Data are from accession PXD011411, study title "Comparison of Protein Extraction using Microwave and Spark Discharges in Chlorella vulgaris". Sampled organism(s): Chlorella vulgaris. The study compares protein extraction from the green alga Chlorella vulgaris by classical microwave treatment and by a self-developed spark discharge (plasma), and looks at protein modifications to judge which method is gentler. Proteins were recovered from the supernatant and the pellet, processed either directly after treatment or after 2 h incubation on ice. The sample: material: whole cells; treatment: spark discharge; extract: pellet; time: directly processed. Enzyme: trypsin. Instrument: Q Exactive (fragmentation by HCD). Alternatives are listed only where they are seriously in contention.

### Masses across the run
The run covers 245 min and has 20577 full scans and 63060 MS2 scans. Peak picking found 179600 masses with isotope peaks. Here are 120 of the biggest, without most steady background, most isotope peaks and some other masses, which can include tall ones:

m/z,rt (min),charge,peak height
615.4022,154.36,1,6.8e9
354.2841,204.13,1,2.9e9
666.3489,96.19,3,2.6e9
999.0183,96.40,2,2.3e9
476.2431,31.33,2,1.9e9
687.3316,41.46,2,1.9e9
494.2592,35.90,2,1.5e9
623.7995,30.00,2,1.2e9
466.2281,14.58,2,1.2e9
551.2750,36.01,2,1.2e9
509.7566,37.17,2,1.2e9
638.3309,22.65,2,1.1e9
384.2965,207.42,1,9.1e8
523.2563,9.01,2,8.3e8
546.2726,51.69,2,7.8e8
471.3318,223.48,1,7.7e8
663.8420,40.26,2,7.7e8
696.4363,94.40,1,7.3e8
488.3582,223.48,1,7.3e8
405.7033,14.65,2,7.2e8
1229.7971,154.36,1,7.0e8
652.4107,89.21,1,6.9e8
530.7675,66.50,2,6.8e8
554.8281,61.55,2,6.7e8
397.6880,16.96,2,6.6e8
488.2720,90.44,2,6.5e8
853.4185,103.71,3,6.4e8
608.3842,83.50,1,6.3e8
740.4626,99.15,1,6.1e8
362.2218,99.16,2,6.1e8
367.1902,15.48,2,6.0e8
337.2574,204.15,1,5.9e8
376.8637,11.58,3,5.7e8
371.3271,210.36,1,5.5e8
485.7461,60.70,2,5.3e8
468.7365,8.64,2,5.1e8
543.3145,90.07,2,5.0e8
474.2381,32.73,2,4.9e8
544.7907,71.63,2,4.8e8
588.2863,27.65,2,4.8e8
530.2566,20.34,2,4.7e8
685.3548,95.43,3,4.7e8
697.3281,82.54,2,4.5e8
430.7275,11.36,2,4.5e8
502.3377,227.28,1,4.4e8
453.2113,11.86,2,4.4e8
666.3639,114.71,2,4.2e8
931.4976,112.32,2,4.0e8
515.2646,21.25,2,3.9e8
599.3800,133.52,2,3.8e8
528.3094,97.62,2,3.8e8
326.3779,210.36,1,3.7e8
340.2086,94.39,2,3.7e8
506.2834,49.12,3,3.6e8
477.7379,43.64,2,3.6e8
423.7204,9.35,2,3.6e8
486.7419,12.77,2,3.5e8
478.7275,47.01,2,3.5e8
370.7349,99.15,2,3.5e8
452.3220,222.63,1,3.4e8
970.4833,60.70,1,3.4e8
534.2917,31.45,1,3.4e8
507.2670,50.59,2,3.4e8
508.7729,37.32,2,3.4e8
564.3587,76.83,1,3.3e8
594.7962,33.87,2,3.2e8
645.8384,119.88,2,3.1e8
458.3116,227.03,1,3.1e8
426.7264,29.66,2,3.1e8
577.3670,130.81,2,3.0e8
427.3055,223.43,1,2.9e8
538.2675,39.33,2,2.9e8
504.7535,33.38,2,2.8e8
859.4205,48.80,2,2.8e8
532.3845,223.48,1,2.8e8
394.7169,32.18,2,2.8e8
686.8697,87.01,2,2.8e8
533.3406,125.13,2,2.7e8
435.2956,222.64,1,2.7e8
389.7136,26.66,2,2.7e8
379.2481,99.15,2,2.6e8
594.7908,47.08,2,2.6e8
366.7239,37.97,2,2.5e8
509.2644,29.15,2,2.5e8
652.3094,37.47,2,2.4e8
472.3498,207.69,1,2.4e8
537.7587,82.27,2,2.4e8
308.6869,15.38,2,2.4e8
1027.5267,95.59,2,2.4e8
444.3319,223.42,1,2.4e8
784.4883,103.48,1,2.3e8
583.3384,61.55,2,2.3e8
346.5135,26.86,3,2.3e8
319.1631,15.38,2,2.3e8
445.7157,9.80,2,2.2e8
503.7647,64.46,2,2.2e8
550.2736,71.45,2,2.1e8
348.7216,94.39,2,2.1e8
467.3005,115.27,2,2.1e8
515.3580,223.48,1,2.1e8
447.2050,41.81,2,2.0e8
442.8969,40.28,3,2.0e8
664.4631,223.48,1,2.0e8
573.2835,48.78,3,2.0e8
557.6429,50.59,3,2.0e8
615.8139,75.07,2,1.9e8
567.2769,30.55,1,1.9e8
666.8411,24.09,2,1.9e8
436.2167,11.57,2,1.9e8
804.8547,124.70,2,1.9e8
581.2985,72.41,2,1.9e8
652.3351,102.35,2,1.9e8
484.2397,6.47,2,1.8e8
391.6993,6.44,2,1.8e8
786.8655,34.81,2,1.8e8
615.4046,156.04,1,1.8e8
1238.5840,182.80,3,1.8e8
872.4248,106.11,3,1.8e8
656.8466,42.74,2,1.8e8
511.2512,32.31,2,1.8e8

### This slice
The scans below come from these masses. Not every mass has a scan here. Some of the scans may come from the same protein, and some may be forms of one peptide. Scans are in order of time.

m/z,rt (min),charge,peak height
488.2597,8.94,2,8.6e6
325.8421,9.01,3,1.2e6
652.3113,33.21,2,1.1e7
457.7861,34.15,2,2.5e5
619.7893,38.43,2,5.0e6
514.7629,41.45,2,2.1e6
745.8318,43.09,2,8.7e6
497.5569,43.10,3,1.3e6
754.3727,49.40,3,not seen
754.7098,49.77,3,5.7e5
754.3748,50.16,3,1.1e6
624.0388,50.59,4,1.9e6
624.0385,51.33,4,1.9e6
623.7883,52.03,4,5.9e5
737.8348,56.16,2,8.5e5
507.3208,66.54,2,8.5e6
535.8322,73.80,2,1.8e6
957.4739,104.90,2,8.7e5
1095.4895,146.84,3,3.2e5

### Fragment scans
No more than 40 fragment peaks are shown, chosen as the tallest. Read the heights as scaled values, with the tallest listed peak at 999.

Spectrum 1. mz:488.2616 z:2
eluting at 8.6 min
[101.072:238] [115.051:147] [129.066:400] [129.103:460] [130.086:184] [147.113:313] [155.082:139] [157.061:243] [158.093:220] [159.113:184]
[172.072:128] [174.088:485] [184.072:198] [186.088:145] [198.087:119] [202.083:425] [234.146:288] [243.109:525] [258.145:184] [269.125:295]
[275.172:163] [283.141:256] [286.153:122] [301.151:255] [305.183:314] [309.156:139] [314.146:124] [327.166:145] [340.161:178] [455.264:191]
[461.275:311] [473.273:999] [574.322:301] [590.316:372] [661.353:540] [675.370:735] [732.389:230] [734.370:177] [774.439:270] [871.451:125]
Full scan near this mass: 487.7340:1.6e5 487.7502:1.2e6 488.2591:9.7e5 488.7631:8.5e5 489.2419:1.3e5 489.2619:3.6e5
What each peak is: y1 +K at 147.113 | y2 +Q at 275.172 | y4 +PT at 473.273 | y5 +T at 574.322 | y6 +T at 675.370 | y7 +V at 774.439 | b2 +NS at 202.083 | b3 +V at 301.151 | y1-H2O at 129.103 | y1-NH3 at 130.086 | y2-NH3 at 258.145 | y4-H2O at 455.264 | b2-H2O at 184.072 | b3-H2O at 283.141 | a2 at 174.088 | int(PTQ-H2O) at 309.156 | int(PTQ) at 327.166 | imm(Q) at 101.072
Proposed sequence: NSVTTPTQK, probable

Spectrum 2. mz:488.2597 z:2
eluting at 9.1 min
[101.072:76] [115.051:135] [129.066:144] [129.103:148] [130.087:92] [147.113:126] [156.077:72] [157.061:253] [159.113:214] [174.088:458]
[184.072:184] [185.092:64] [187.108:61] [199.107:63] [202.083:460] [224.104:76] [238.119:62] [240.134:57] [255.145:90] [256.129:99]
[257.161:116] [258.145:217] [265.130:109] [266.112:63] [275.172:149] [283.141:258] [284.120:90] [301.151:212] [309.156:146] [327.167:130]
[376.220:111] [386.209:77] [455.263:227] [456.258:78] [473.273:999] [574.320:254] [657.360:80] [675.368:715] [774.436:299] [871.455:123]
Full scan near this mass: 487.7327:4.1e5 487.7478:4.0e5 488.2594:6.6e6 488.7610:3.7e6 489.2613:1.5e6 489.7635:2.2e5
The same precursor as scan 1. Shared peaks include scan 1's b2, b3, y1, y2, y4, y5, y6 and y7.
What each peak is: y1 +K at 147.113 | y2 +Q at 275.172 | y3 +T at 376.220 | y4 +P at 473.273 | y5 +T at 574.320 | y6 +T at 675.368 | y7 +V at 774.436 | b2 +NS at 202.083 | b3 +V at 301.151 | y1-H2O at 129.103 | y1-NH3 at 130.087 | y2-H2O at 257.161 | y2-NH3 at 258.145 | y4-H2O at 455.263 | y6-H2O at 657.360 | b2-H2O at 184.072 | b3-H2O at 283.141 | a2 at 174.088 | int(SV-CO) at 159.113 | int(SV) at 187.108 | int(TP) at 199.107 | int(PTQ-H2O) at 309.156 | int(PTQ) at 327.167 | imm(Q) at 101.072
Proposed sequence: NSVTTPTQK, confident

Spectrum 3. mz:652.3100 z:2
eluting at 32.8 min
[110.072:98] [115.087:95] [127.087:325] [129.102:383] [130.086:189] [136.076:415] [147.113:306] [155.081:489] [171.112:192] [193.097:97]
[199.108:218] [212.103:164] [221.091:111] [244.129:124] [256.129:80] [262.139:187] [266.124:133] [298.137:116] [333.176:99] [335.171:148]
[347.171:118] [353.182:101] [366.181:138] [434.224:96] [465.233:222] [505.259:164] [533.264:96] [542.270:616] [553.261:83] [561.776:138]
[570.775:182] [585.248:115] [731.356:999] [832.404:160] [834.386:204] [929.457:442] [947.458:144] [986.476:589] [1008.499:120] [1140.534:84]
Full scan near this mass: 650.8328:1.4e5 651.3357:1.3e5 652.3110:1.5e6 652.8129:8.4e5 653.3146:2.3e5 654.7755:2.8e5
What each peak is: y1 +K at 147.113 | y2 +D at 262.139 | y3 +A at 333.176 | y4 +T at 434.224 | y5 +A at 505.259 | y7 +PE at 731.356 | y7++ at 366.181 | y8 +T at 832.404 | y9 +P at 929.457 | y9++ at 465.233 | y10 +G at 986.476 | y11++ +P at 542.270 | y12++ +G at 570.775 | b2 +YG at 221.091 | y1-H2O at 129.102 | y1-NH3 at 130.086 | y2-H2O at 244.129 | y11-H2O++ at 533.264 | y12-H2O++ at 561.776 | a2 at 193.097 | int(GP-CO) at 127.087 | int(GP) at 155.081 | int(PT-CO) at 171.112 | int(PT) at 199.108 | int(GPG) at 212.103 | int(GPT) at 256.129 | int(PEA) at 298.137 | int(PGPT) at 353.182 | int(PEATAD) at 585.248 | imm(Y) at 136.076
Proposed sequence: YGPGPTPEATADK, confident

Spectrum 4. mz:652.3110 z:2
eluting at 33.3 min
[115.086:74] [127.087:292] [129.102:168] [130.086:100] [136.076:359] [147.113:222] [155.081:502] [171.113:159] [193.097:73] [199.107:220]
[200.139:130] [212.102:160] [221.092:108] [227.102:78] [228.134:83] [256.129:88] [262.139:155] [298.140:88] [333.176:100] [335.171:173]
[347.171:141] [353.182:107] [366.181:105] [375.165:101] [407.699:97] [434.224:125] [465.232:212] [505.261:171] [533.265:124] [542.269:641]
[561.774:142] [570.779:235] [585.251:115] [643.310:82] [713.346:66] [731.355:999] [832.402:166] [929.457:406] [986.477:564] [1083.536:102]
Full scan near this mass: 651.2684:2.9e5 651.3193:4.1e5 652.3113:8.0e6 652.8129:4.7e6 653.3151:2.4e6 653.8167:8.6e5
The same precursor as scan 3. The peaks in common include that scan's y7, y7++, y8, y9, y9++, y10, y11++ and y12++.
What each peak is: y1 +K at 147.113 | y2 +D at 262.139 | y3 +A at 333.176 | y4 +T at 434.224 | y5 +A at 505.261 | y7 +PE at 731.355 | y7++ at 366.181 | y8 +T at 832.402 | y9 +P at 929.457 | y9++ at 465.232 | y10 +G at 986.477 | y11 +P at 1083.536 | y11++ at 542.269 | y12++ +G at 570.779 | b2 +YG at 221.092 | b4 +PG at 375.165 | y1-H2O at 129.102 | y1-NH3 at 130.086 | y7-H2O at 713.346 | y8-H2O++ at 407.699 | y11-H2O++ at 533.265 | y12-H2O++ at 561.774 | a2 at 193.097 | a4 at 347.171 | p-H2O++ at 643.310 | int(GP-CO) at 127.087 | int(GP) at 155.081 | int(PT-CO) at 171.113 | int(PT) at 199.107 | int(GPG) at 212.102 | int(PE) at 227.102 | int(GPT) at 256.129 | int(PEA) at 298.140 | int(PGPT) at 353.182 | int(PEATAD) at 585.251 | imm(Y) at 136.076
Proposed sequence: YGPGPTPEATADK, confident

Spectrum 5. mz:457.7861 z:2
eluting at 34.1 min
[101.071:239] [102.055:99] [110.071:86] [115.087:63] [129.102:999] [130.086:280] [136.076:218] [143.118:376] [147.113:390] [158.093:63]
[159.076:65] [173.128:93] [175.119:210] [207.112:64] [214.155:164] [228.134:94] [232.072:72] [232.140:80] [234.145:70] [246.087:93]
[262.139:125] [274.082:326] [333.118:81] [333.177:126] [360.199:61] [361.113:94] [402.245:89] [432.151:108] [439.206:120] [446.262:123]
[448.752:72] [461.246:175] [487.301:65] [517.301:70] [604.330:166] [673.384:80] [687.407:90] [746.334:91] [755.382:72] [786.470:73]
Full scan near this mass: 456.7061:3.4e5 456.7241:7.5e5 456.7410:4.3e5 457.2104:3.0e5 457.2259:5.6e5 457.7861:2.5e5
What each peak is: y1 +K at 147.113 | y6 at 687.407 | y7 +V at 786.470 | y1-H2O at 129.102 | y1-NH3 at 130.086 | imm(Q) at 101.071 | imm(E) at 102.055
Proposed sequence: KVLEAQVK, likely

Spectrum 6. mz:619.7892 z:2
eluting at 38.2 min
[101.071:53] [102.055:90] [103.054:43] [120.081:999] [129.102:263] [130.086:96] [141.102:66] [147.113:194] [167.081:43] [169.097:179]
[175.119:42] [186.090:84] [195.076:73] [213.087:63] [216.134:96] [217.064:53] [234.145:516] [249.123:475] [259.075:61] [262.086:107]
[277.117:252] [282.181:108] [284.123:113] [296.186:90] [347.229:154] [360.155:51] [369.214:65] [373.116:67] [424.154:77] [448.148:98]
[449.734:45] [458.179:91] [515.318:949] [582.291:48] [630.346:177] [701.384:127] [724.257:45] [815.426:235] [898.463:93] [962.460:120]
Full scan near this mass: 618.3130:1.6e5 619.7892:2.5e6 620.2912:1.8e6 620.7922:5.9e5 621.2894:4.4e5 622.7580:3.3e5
What each peak is: y1 +K at 147.113 | y2 +S at 234.145 | y3 +I at 347.229 | y5 +PA at 515.318 | y6 +D at 630.346 | y7 +A at 701.384 | y8 +N at 815.426 | y9 +M[Oxidation] at 962.460 | b2 +FE at 277.117 | b3 +M[Oxidation] at 424.154 | b6 +NAD at 724.257 | y1-H2O at 129.102 | y1-NH3 at 130.086 | y2-H2O at 216.134 | y9-CH4SO at 898.463 | b3-CH4SO at 360.155 | a2 at 249.123 | int(PA-CO) at 141.102 | int(PA) at 169.097 | int(DP) at 213.087 | int(M[Oxidation]N) at 262.086 | int(PAI) at 282.181 | int(ADP) at 284.123 | int(PAIS) at 369.214 | int(M[Oxidation]NAD) at 448.148 | imm(E) at 102.055 | imm(F) at 120.081
Proposed sequence: FEM[Oxidation]NADPAISK, confident

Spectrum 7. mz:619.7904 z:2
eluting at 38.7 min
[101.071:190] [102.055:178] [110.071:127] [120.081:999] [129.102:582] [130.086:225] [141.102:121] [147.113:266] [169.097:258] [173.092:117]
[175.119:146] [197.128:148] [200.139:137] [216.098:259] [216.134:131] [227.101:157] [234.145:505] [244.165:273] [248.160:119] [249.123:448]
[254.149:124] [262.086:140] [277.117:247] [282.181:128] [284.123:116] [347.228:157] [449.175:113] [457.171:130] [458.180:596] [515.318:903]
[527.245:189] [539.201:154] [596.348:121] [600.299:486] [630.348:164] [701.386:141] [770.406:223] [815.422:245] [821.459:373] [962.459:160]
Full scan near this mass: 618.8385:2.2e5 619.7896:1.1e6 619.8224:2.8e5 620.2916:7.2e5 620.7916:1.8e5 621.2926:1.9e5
Same precursor as scan 6. Recurring here: scan 6's y1, y2, y3, y5, y6, y7, y8 and y9.
What each peak is: y1 +K at 147.113 | y2 +S at 234.145 | y3 +I at 347.228 | y5 +PA at 515.318 | y6 +D at 630.348 | y7 +A at 701.386 | y8 +N at 815.422 | y9 +M[Oxidation] at 962.459 | b2 +FE at 277.117 | y1-H2O at 129.102 | y1-NH3 at 130.086 | y2-H2O at 216.134 | a2 at 249.123 | int(PA-CO) at 141.102 | int(PA) at 169.097 | int(M[Oxidation]N) at 262.086 | int(PAI) at 282.181 | int(ADP) at 284.123 | imm(E) at 102.055 | imm(F) at 120.081
Proposed sequence: FEM[Oxidation]NADPAISK, confident

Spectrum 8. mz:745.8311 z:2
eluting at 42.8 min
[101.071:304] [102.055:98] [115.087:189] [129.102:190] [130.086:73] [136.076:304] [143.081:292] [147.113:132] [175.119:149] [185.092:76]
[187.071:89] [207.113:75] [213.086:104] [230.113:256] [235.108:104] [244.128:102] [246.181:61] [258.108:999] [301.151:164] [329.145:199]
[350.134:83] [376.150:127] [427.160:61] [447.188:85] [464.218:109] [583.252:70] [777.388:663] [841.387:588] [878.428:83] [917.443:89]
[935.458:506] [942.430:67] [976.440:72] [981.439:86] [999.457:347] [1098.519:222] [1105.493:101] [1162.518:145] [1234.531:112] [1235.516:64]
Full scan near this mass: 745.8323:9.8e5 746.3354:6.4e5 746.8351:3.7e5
What each peak is: y1 +R at 175.119 | y7 at 841.387 | y8 +T at 942.430 | y9 +G at 999.457 | y10 +Y at 1162.518 | b2 +AA at 143.081 | b3 +D at 258.108 | b4 +A at 329.145 | y7-CH4SO at 777.388 | y9-CH4SO at 935.458 | y9-H2O at 981.439 | y10-CH4SO at 1098.519 | a2 at 115.087 | a3 at 230.113 | a4 at 301.151 | int(PS) at 185.092 | int(AD) at 187.071 | int(AY-CO) at 207.113 | int(AY) at 235.108 | int(DAY) at 350.134 | imm(Y) at 136.076
Proposed sequence: AADAYGTPSYTAM[Oxidation]R, confident

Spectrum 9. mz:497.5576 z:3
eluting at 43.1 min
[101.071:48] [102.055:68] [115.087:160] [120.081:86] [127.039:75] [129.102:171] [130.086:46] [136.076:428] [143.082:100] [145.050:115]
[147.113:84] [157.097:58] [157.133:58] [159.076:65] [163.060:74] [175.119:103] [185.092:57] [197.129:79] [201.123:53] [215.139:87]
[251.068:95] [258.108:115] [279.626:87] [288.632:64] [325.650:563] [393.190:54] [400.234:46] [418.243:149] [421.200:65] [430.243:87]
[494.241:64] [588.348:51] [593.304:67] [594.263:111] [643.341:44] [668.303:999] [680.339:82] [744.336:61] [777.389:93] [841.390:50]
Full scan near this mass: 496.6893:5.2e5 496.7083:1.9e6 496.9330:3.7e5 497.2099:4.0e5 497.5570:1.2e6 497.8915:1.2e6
The same neutral mass as scan 8, in a different charge state and at about the same time. Recurring here: scan 8's b2, b3, y1 and y7.
What each peak is: y1 +R at 175.119 | y3 +AM[Oxidation] at 393.190 | y4 +T at 494.241 | y6 +SY at 744.336 | y7 +P at 841.390 | y7++ at 421.200 | b2 +AA at 143.082 | b3 +D at 258.108 | y4-CH4SO at 430.243 | y5-CH4SO at 593.304 | y6-CH4SO at 680.339 | y7-CH4SO at 777.389 | a2 at 115.087 | imm(Y) at 136.076
Proposed sequence: AADAYGTPSYTAM[Oxidation]R, confident

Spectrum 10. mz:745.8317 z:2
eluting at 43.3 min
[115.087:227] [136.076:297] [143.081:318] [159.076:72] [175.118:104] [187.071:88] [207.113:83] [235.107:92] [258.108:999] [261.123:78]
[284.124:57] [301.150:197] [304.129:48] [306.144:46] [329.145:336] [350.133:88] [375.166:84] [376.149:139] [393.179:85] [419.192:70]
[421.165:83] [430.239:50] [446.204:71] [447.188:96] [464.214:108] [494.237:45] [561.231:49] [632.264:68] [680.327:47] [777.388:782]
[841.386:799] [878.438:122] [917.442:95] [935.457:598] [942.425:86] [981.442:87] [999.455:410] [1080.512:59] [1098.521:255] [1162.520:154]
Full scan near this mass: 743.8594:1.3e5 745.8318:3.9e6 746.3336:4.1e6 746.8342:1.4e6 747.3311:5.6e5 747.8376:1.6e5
The same precursor as scan 8. The peaks in common include that scan's b2, b3, b4, y1, y7, y8, y9 and y10.
What each peak is: y1 +R at 175.118 | y4 +TAM[Oxidation] at 494.237 | y7 +PSY at 841.386 | y8 +T at 942.425 | y9 +G at 999.455 | y10 +Y at 1162.520 | b2 +AA at 143.081 | b3 +D at 258.108 | b4 +A at 329.145 | y4-CH4SO at 430.239 | y7-CH4SO at 777.388 | y8-CH4SO at 878.438 | y9-CH4SO at 935.457 | y9-H2O at 981.442 | y10-CH4SO at 1098.521 | b7-H2O at 632.264 | a2 at 115.087 | a4 at 301.150 | int(GT) at 159.076 | int(AD) at 187.071 | int(AY-CO) at 207.113 | int(AY) at 235.107 | int(DAY) at 350.133 | int(AYGT) at 393.179 | int(YGTP) at 419.192 | imm(Y) at 136.076
Proposed sequence: AADAYGTPSYTAM[Oxidation]R, confident

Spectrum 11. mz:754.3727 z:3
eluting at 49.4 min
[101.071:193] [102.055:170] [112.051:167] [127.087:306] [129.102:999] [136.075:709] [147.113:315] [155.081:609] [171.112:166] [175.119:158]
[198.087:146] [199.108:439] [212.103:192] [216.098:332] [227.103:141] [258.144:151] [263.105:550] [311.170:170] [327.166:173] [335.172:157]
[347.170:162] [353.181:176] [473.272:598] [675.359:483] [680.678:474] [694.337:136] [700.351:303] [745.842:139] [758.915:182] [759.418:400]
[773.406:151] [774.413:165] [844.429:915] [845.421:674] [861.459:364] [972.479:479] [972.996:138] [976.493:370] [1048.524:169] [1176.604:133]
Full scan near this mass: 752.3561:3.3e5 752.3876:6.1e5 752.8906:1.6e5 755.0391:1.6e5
Relative to scan 1, the neutral mass is about 1285.59 Da heavier. Recurring here: that scan's y1, y4 and y6.
What each peak is: y1 +K at 147.113 | y4 +PTQ at 473.272 | y6 +TT at 675.359 | y8 +SV at 861.459 | y9 +N[Deamidated] at 976.493 | y19++ at 972.479 | y1-H2O at 129.102 | y2-NH3 at 258.144 | y8-NH3 at 844.429 | int(GPG) at 212.103 | int(PTQ) at 327.166 | int(PGPT) at 353.181 | imm(Q) at 101.071 | imm(E) at 102.055 | imm(Y) at 136.075
Proposed sequence: YGPGPTPEATADKN[Deamidated]SVTTPTQK, possible; or YGPGPTPEATADKNSVTTPTQK via the M+1 peak, unlikely
The extra dalton could be deamidation or an isotope peak.

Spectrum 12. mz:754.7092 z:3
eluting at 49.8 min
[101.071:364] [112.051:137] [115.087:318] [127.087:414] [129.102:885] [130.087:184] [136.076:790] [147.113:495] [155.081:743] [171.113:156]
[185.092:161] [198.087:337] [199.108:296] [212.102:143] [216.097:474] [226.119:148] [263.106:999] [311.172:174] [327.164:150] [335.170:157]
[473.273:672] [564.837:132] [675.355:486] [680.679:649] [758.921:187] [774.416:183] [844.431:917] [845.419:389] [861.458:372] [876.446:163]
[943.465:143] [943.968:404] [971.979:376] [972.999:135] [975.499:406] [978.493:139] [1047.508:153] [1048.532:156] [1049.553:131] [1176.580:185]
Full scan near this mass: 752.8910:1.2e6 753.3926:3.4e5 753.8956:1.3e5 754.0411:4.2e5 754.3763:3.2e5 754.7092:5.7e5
What each peak is: y1 +K at 147.113 | y4 +PTQ at 473.273 | y6 +TT at 675.355 | y7 +V at 774.416 | y8 +S at 861.458 | y9 +N at 975.499 | y16++ at 844.431 | y18++ +PT at 943.465 | y19++ +G at 971.979 | y1-H2O at 129.102 | y1-NH3 at 130.087 | int(GPG) at 212.102 | int(PTQ) at 327.164 | imm(Y) at 136.076 | y18++ iso1 at 943.968
Proposed sequence: YGPGPTPEATADKNSVTTPTQK via the M+2 peak, probable

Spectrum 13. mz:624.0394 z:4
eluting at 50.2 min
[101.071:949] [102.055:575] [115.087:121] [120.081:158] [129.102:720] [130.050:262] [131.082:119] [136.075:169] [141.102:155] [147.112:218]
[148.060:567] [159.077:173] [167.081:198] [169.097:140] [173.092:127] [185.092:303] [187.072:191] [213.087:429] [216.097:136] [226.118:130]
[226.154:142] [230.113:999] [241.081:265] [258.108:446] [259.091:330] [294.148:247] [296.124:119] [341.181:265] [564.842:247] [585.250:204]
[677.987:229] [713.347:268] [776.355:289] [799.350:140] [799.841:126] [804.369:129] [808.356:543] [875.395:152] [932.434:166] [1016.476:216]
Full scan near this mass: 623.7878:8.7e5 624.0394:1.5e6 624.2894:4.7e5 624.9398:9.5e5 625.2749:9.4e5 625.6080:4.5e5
What each peak is: y1 +E at 148.060 | b2 +KP at 226.154 | b3 +D at 341.181 | b6 +KED at 713.347 | b10++ at 585.250 | b16++ at 932.434 | b18++ +PA at 1016.476 | b18+++ at 677.987 | y1-H2O at 130.050 | y2-H2O at 259.091 | imm(E) at 102.055
Proposed sequence: KPDKEDPDEDKPKPDEPAPSEE via the M+1 peak, probable

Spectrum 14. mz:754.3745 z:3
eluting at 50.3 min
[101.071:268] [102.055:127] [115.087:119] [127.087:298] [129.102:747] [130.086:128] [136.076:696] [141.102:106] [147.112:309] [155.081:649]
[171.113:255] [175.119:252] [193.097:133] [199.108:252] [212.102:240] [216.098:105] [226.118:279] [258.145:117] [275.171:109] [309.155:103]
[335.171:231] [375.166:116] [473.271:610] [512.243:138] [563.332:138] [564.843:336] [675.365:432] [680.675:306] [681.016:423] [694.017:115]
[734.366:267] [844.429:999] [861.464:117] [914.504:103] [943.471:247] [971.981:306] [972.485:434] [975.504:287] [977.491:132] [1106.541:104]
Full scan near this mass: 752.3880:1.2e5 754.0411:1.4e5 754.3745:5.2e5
What each peak is: y1 +K at 147.112 | y2 +Q at 275.171 | y4 +PT at 473.271 | y6 +TT at 675.365 | y8 +SV at 861.464 | y9 +N at 975.504 | y16++ at 844.429 | y18++ +PT at 943.471 | y19++ +G at 971.981 | y20+++ +P at 680.675 | b4 at 375.166 | y1-H2O at 129.102 | y1-NH3 at 130.086 | y2-NH3 at 258.145 | a2 at 193.097 | int(GP-CO) at 127.087 | int(GP) at 155.081 | int(PT-CO) at 171.113 | int(PT) at 199.108 | int(GPG) at 212.102 | int(GPGP) at 309.155 | imm(Q) at 101.071 | imm(E) at 102.055 | imm(Y) at 136.076 | y19++ iso1 at 972.485
Proposed sequence: YGPGPTPEATADKNSVTTPTQK via the M+1 peak, probable

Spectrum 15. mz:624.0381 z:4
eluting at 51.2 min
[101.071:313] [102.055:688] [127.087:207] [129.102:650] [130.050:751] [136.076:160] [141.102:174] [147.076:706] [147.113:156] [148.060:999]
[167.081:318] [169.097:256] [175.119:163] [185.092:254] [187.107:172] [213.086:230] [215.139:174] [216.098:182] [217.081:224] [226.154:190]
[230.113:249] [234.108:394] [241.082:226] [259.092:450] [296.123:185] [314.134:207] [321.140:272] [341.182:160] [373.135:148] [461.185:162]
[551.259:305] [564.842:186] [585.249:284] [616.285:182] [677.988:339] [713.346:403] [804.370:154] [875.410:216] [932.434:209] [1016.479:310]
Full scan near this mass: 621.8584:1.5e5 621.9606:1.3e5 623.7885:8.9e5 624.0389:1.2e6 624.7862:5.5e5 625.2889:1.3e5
What each peak is: y1 +E at 148.060 | y4 +PSE at 461.185 | b2 +KP at 226.154 | b3 +D at 341.182 | b6 +KED at 713.346 | b10++ at 585.249 | b16++ at 932.434 | b18++ +PA at 1016.479 | b18+++ at 677.988 | y1-H2O at 130.050 | y2-H2O at 259.092 | int(PSE-H2O) at 296.123 | int(PSE) at 314.134 | imm(E) at 102.055
Proposed sequence: KPDKEDPDEDKPKPDEPAPSEE via the M+1 peak, probable

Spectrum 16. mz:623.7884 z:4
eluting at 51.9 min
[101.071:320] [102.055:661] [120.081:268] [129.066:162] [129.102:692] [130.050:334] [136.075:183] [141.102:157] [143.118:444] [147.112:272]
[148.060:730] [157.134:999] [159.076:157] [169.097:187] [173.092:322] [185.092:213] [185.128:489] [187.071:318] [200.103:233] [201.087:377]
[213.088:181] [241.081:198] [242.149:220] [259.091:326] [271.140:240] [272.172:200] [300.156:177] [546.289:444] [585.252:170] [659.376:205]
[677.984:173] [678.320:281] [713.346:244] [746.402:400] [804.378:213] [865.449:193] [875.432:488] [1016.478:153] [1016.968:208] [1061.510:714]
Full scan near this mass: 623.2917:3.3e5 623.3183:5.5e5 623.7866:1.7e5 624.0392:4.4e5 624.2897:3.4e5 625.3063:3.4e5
What each peak is: y1 +E at 148.060 | b6 at 713.346 | b10++ at 585.252 | b18++ at 1016.478 | b18+++ at 677.984 | y1-H2O at 130.050 | y2-H2O at 259.091 | imm(E) at 102.055 | b18+++ iso1 at 678.320
Proposed sequence: KPDKEDPDEDKPKPDEPAPSEE, possible

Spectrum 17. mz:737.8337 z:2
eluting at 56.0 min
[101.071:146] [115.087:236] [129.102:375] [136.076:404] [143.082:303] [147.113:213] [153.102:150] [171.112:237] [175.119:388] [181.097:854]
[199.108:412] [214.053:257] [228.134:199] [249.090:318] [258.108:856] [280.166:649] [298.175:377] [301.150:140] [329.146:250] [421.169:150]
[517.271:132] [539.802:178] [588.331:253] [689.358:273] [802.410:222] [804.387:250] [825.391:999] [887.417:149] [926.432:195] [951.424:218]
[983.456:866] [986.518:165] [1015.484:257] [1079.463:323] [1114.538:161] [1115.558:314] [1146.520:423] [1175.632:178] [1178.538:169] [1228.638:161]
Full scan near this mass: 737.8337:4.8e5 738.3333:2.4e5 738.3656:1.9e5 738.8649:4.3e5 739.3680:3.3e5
Relative to scan 8, the neutral mass is about 15.99 Da lighter. The peaks in common include that scan's b2, b3, b4 and y1. Shifted by that mass: scan 8's y7 to 825.391, y8 to 926.432, y9 to 983.456, y10 to 1146.520.
What each peak is: y1 +R at 175.119 | y7 at 825.391 | y8 +T at 926.432 | y9 +G at 983.456 | y10 +Y at 1146.520 | b2 +AA at 143.082 | b3 +D at 258.108 | b4 +A at 329.146 | a2 at 115.087 | a4 at 301.150 | int(ADAY) at 421.169 | imm(Y) at 136.076
Proposed sequence: AADAYGTPSYTAMR, confident

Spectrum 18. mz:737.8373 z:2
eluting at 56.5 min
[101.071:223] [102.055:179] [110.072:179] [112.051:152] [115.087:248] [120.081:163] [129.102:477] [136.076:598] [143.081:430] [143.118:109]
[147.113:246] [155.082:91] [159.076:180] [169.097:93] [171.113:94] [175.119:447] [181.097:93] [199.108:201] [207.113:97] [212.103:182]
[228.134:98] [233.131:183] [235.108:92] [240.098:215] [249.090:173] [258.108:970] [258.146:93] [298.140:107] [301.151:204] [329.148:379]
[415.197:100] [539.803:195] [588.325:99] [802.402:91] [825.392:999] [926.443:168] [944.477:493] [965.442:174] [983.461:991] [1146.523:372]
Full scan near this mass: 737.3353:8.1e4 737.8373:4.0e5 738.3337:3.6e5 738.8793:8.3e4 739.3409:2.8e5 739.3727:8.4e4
The same precursor as scan 17. The peaks in common include scan 17's b2, b3, b4, y1, y7, y8, y9 and y10.
What each peak is: y1 +R at 175.119 | y7 at 825.392 | y8 +T at 926.443 | y9 +G at 983.461 | y10 +Y at 1146.523 | b2 +AA at 143.081 | b3 +D at 258.108 | b4 +A at 329.148 | y9-H2O at 965.442 | b3-H2O at 240.098 | a2 at 115.087 | a4 at 301.151 | int(GT) at 159.076 | int(TP-CO) at 171.113 | int(TP-H2O) at 181.097 | int(TP) at 199.108 | int(AY-CO) at 207.113 | int(AY) at 235.108 | imm(Y) at 136.076
Proposed sequence: AADAYGTPSYTAMR, confident

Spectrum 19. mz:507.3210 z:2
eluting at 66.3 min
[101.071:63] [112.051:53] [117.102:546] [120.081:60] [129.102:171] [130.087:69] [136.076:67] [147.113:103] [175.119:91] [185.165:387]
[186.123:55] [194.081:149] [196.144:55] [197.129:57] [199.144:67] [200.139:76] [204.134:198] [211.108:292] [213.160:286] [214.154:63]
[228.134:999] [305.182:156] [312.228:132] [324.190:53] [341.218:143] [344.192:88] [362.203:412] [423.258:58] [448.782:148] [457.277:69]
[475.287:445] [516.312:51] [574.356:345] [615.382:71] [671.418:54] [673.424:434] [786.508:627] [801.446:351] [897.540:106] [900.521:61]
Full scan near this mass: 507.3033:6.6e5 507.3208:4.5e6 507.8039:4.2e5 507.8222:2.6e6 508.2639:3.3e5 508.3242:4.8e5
What each peak is: y1 +K at 147.113 | y2 +G at 204.134 | y3 +T at 305.182 | y4 +G at 362.203 | y5 +L at 475.287 | y6 +V at 574.356 | y7 +V at 673.424 | y8 +I at 786.508 | b2 +VQ at 228.134 | b3 +I at 341.218 | y1-H2O at 129.102 | y1-NH3 at 130.087 | y2-H2O at 186.123 | y4-H2O at 344.192 | y5-H2O at 457.277 | y9-NH3 at 897.540 | y9-H2O++ at 448.782 | b2-NH3 at 211.108 | b3-NH3 at 324.190 | b4-NH3 at 423.258 | a2 at 200.139 | int(IV-CO) at 185.165 | int(VV) at 199.144 | int(IV) at 213.160 | int(IVV) at 312.228 | imm(Q) at 101.071
Proposed sequence: VQIVVLGTGK, confident

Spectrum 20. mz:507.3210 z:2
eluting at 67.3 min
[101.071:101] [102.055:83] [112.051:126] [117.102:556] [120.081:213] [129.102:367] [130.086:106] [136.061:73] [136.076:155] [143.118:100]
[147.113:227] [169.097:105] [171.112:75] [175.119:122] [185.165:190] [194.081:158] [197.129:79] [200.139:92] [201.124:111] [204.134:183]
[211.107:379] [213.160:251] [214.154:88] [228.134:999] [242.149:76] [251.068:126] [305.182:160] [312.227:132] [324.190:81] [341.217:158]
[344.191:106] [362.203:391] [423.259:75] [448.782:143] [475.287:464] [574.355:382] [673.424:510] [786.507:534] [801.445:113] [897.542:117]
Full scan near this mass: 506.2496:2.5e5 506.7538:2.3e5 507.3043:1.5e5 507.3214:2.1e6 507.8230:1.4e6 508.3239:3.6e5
Same precursor as scan 19. The peaks in common include scan 19's y1, y2, y3, y4, y5, y6, y7 and y8.
What each peak is: y1 +K at 147.113 | y2 +G at 204.134 | y3 +T at 305.182 | y4 +G at 362.203 | y5 +L at 475.287 | y6 +V at 574.355 | y7 +V at 673.424 | y8 +I at 786.507 | b2 +VQ at 228.134 | b3 +I at 341.217 | y1-H2O at 129.102 | y1-NH3 at 130.086 | y4-H2O at 344.191 | y9-NH3 at 897.542 | y9-H2O++ at 448.782 | b2-NH3 at 211.107 | b3-NH3 at 324.190 | b4-NH3 at 423.259 | a2 at 200.139 | int(LG-CO) at 143.118 | int(LG) at 171.112 | int(IV-CO) at 185.165 | int(IV) at 213.160 | int(QI-CO) at 214.154 | int(QI) at 242.149 | int(IVV) at 312.227 | imm(Q) at 101.071
Proposed sequence: VQIVVLGTGK, confident

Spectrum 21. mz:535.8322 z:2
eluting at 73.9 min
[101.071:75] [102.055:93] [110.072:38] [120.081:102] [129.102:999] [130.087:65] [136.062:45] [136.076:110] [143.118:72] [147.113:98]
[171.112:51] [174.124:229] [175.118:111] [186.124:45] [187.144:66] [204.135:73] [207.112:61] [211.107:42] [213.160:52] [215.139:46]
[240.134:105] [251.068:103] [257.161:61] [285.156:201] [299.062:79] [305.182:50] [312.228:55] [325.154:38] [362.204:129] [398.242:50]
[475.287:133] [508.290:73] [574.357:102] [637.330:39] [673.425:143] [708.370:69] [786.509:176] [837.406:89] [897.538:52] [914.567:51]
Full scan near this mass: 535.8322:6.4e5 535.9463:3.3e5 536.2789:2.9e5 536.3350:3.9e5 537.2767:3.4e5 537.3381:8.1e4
Against scan 19, the neutral mass is about 57.02 Da heavier. The peaks in common include scan 19's y1, y2, y3, y4, y5, y6, y7 and y8. Moved by the same mass: that scan's b2 to 285.156, b3 to 398.242.
What each peak is: y1 +K at 147.113 | y2 +G at 204.135 | y3 +T at 305.182 | y4 +G at 362.204 | y5 +L at 475.287 | y6 +V at 574.357 | y7 +V at 673.425 | y8 +I at 786.509 | y9 +Q at 914.567 | b2 +[Carbamidomethyl]-VQ at 285.156 | b3 +I at 398.242 | y1-NH3 at 130.087 | y2-H2O at 186.124 | y9-NH3 at 897.538 | a1 at 129.102 | a2 at 257.161 | int(LG-CO) at 143.118 | int(LG) at 171.112 | int(IV) at 213.160 | int(IVV) at 312.228 | imm(Q) at 101.071
Proposed sequence: [Carbamidomethyl]-VQIVVLGTGK, probable

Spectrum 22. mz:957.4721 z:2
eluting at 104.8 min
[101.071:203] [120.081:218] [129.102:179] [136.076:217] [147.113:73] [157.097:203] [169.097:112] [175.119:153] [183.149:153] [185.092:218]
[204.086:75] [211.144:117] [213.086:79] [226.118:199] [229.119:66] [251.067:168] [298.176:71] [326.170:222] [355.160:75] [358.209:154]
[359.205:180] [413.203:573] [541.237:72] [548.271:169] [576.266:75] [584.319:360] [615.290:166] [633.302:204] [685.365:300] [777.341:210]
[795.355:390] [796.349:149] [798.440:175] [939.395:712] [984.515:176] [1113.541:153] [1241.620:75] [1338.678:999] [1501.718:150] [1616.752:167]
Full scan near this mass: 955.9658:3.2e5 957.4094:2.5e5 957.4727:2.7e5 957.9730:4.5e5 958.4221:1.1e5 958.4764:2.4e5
What each peak is: y1 +R at 175.119 | y3 +PS at 359.205 | y5 +PQ at 584.319 | y6 +T at 685.365 | y7 +I at 798.440 | y8 +W at 984.515 | y10 +QE at 1241.620 | y11 +P at 1338.678 | y12 +Y at 1501.718 | y13 +D at 1616.752 | b2 +SP at 185.092 | b3 +I at 298.176 | b4 +D at 413.203 | b5 +Y at 576.266 | a2 at 157.097 | a5 at 548.271 | int(PI-CO) at 183.149 | int(PI) at 211.144 | int(PQ) at 226.118 | int(ID) at 229.119 | int(PID) at 326.170 | int(PQE) at 355.160 | int(PQEW) at 541.237 | imm(Q) at 101.071 | imm(Y) at 136.076
Proposed sequence: SPIDYPQEWITPQPSR, confident

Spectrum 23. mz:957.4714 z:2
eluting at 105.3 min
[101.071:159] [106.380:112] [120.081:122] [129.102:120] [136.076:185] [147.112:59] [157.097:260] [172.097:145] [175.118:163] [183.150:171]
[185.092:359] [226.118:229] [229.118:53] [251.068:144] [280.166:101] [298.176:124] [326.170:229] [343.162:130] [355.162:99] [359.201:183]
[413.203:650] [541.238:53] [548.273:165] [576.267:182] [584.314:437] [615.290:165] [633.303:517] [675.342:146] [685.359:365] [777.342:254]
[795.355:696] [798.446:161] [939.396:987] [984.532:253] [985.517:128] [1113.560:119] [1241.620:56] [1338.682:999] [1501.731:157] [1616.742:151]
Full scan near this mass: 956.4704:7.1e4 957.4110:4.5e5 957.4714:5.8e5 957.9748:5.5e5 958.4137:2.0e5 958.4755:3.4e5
Same precursor as scan 22. Recurring here: that scan's y5, y6, y7, y8, y10, y11, y12 and y13.
What each peak is: y1 +R at 175.118 | y3 +PS at 359.201 | y5 +PQ at 584.314 | y6 +T at 685.359 | y7 +I at 798.446 | y8 +W at 984.532 | y9 +E at 1113.560 | y10 +Q at 1241.620 | y11 +P at 1338.682 | y12 +Y at 1501.731 | y13 +D at 1616.742 | b2 +SP at 185.092 | b3 +I at 298.176 | b4 +D at 413.203 | b5 +Y at 576.267 | y9-H2O++ at 548.273 | b3-H2O at 280.166 | a2 at 157.097 | int(PQ) at 226.118 | int(ID) at 229.118 | int(PID) at 326.170 | int(PQE) at 355.162 | int(PQEW) at 541.238 | imm(Q) at 101.071 | imm(Y) at 136.076
Proposed sequence: SPIDYPQEWITPQPSR, confident

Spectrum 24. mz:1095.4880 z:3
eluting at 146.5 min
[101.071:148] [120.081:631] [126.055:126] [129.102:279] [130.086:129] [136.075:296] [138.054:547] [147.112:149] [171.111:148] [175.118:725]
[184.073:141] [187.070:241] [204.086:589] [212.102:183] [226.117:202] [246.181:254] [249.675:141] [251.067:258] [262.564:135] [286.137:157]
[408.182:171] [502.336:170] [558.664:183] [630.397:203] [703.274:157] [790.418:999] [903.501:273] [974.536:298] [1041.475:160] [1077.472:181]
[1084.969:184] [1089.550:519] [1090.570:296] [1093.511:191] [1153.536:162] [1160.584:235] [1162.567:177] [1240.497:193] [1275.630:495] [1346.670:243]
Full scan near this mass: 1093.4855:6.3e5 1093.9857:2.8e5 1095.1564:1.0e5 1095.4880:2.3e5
What each peak is: y1 +R at 175.118 | y4 +TIL at 502.336 | y5 +Q at 630.397 | y6 +C[Carbamidomethyl] at 790.418 | y7 +I at 903.501 | y8 +A at 974.536 | y11 +DAD at 1275.630 | y12 +A at 1346.670 | b2 +EG at 187.070 | b3 +V at 286.137 | b12 at 1240.497 | imm(Q) at 101.071 | imm(F) at 120.081
Proposed sequence: EGVTGFQM[Oxidation]GAMDPDNLEEADADAIC[Carbamidomethyl]QTILR via the M+1 peak, possible; or EGVTGFQMGAM[Oxidation]DPDNLEEADADAIC[Carbamidomethyl]QTILR via the M+1 peak, unlikely; or EGVTGFQMGAM[Oxidation]DPDN[Deamidated]LEEADADAIC[Carbamidomethyl]QTILR, unlikely

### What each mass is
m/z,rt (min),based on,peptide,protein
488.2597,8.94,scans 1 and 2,NSVTTPTQK,"Starch synthase, chloroplastic/amyloplastic (A0A9D4TWM7)"
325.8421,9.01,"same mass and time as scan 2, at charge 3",NSVTTPTQK,"Starch synthase, chloroplastic/amyloplastic (A0A9D4TWM7)"
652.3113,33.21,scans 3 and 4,YGPGPTPEATADK,"Starch synthase, chloroplastic/amyloplastic (A0A9D4TWM7)"
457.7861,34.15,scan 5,KVLEAQVK (uncertain),"Starch synthase, chloroplastic/amyloplastic (A0A9D4TWM7), if the peptide is right"
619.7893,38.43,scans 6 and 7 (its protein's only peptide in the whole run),FEM[Oxidation]NADPAISK,Uncharacterized protein (A0A9D4U0I1) (rests on one peptide)
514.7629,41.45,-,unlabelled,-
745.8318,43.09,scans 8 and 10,AADAYGTPSYTAM[Oxidation]R,"Starch synthase, chloroplastic/amyloplastic (A0A9D4TWM7)"
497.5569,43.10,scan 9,AADAYGTPSYTAM[Oxidation]R,"Starch synthase, chloroplastic/amyloplastic (A0A9D4TWM7)"
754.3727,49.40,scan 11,YGPGPTPEATADKN[Deamidated]SVTTPTQK (uncertain),"Starch synthase, chloroplastic/amyloplastic (A0A9D4TWM7)"
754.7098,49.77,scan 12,YGPGPTPEATADKNSVTTPTQK via the M+2 peak,"Starch synthase, chloroplastic/amyloplastic (A0A9D4TWM7)"
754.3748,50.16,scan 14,YGPGPTPEATADKNSVTTPTQK via the M+1 peak,"Starch synthase, chloroplastic/amyloplastic (A0A9D4TWM7)"
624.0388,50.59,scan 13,KPDKEDPDEDKPKPDEPAPSEE via the M+1 peak,NAD-dependent epimerase/dehydratase domain-containing protein (A0A9D4YU00)
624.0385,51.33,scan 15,KPDKEDPDEDKPKPDEPAPSEE via the M+1 peak,NAD-dependent epimerase/dehydratase domain-containing protein (A0A9D4YU00)
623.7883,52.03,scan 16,KPDKEDPDEDKPKPDEPAPSEE (uncertain),"NAD-dependent epimerase/dehydratase domain-containing protein (A0A9D4YU00), if the peptide is right"
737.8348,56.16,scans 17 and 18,AADAYGTPSYTAMR,"Starch synthase, chloroplastic/amyloplastic (A0A9D4TWM7)"
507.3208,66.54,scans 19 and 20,VQIVVLGTGK,"Starch synthase, chloroplastic/amyloplastic (A0A9D4TWM7)"
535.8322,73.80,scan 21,[Carbamidomethyl]-VQIVVLGTGK,"Starch synthase, chloroplastic/amyloplastic (A0A9D4TWM7)"
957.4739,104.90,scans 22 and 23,SPIDYPQEWITPQPSR,NAD-dependent epimerase/dehydratase domain-containing protein (A0A9D4YU00)
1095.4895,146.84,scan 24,EGVTGFQM[Oxidation]GAMDPDNLEEADADAIC[Carbamidomethyl]QTILR via the M+1 peak (modification uncertain),"Starch synthase, chloroplastic/amyloplastic (A0A9D4TWM7)"

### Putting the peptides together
- Scans 1, 2, 3, 4, 8, 9, 10, 11, 12, 14, 17, 18, 19, 20, 21 and 24: 6 peptides of Starch synthase, chloroplastic/amyloplastic (D9Q98_001920, A0A9D4TWM7). These scans cover residues 425-434, 510-553 and 579-600 of its 601 residues. Scan 5 may belong here too.
- Scans 13, 15, 22 and 23: 2 peptides of NAD-dependent epimerase/dehydratase domain-containing protein (D9Q98_008716, A0A9D4YU00). These scans cover residues 410-425 and 462-483 of its 483 residues. Scan 16 may belong here too.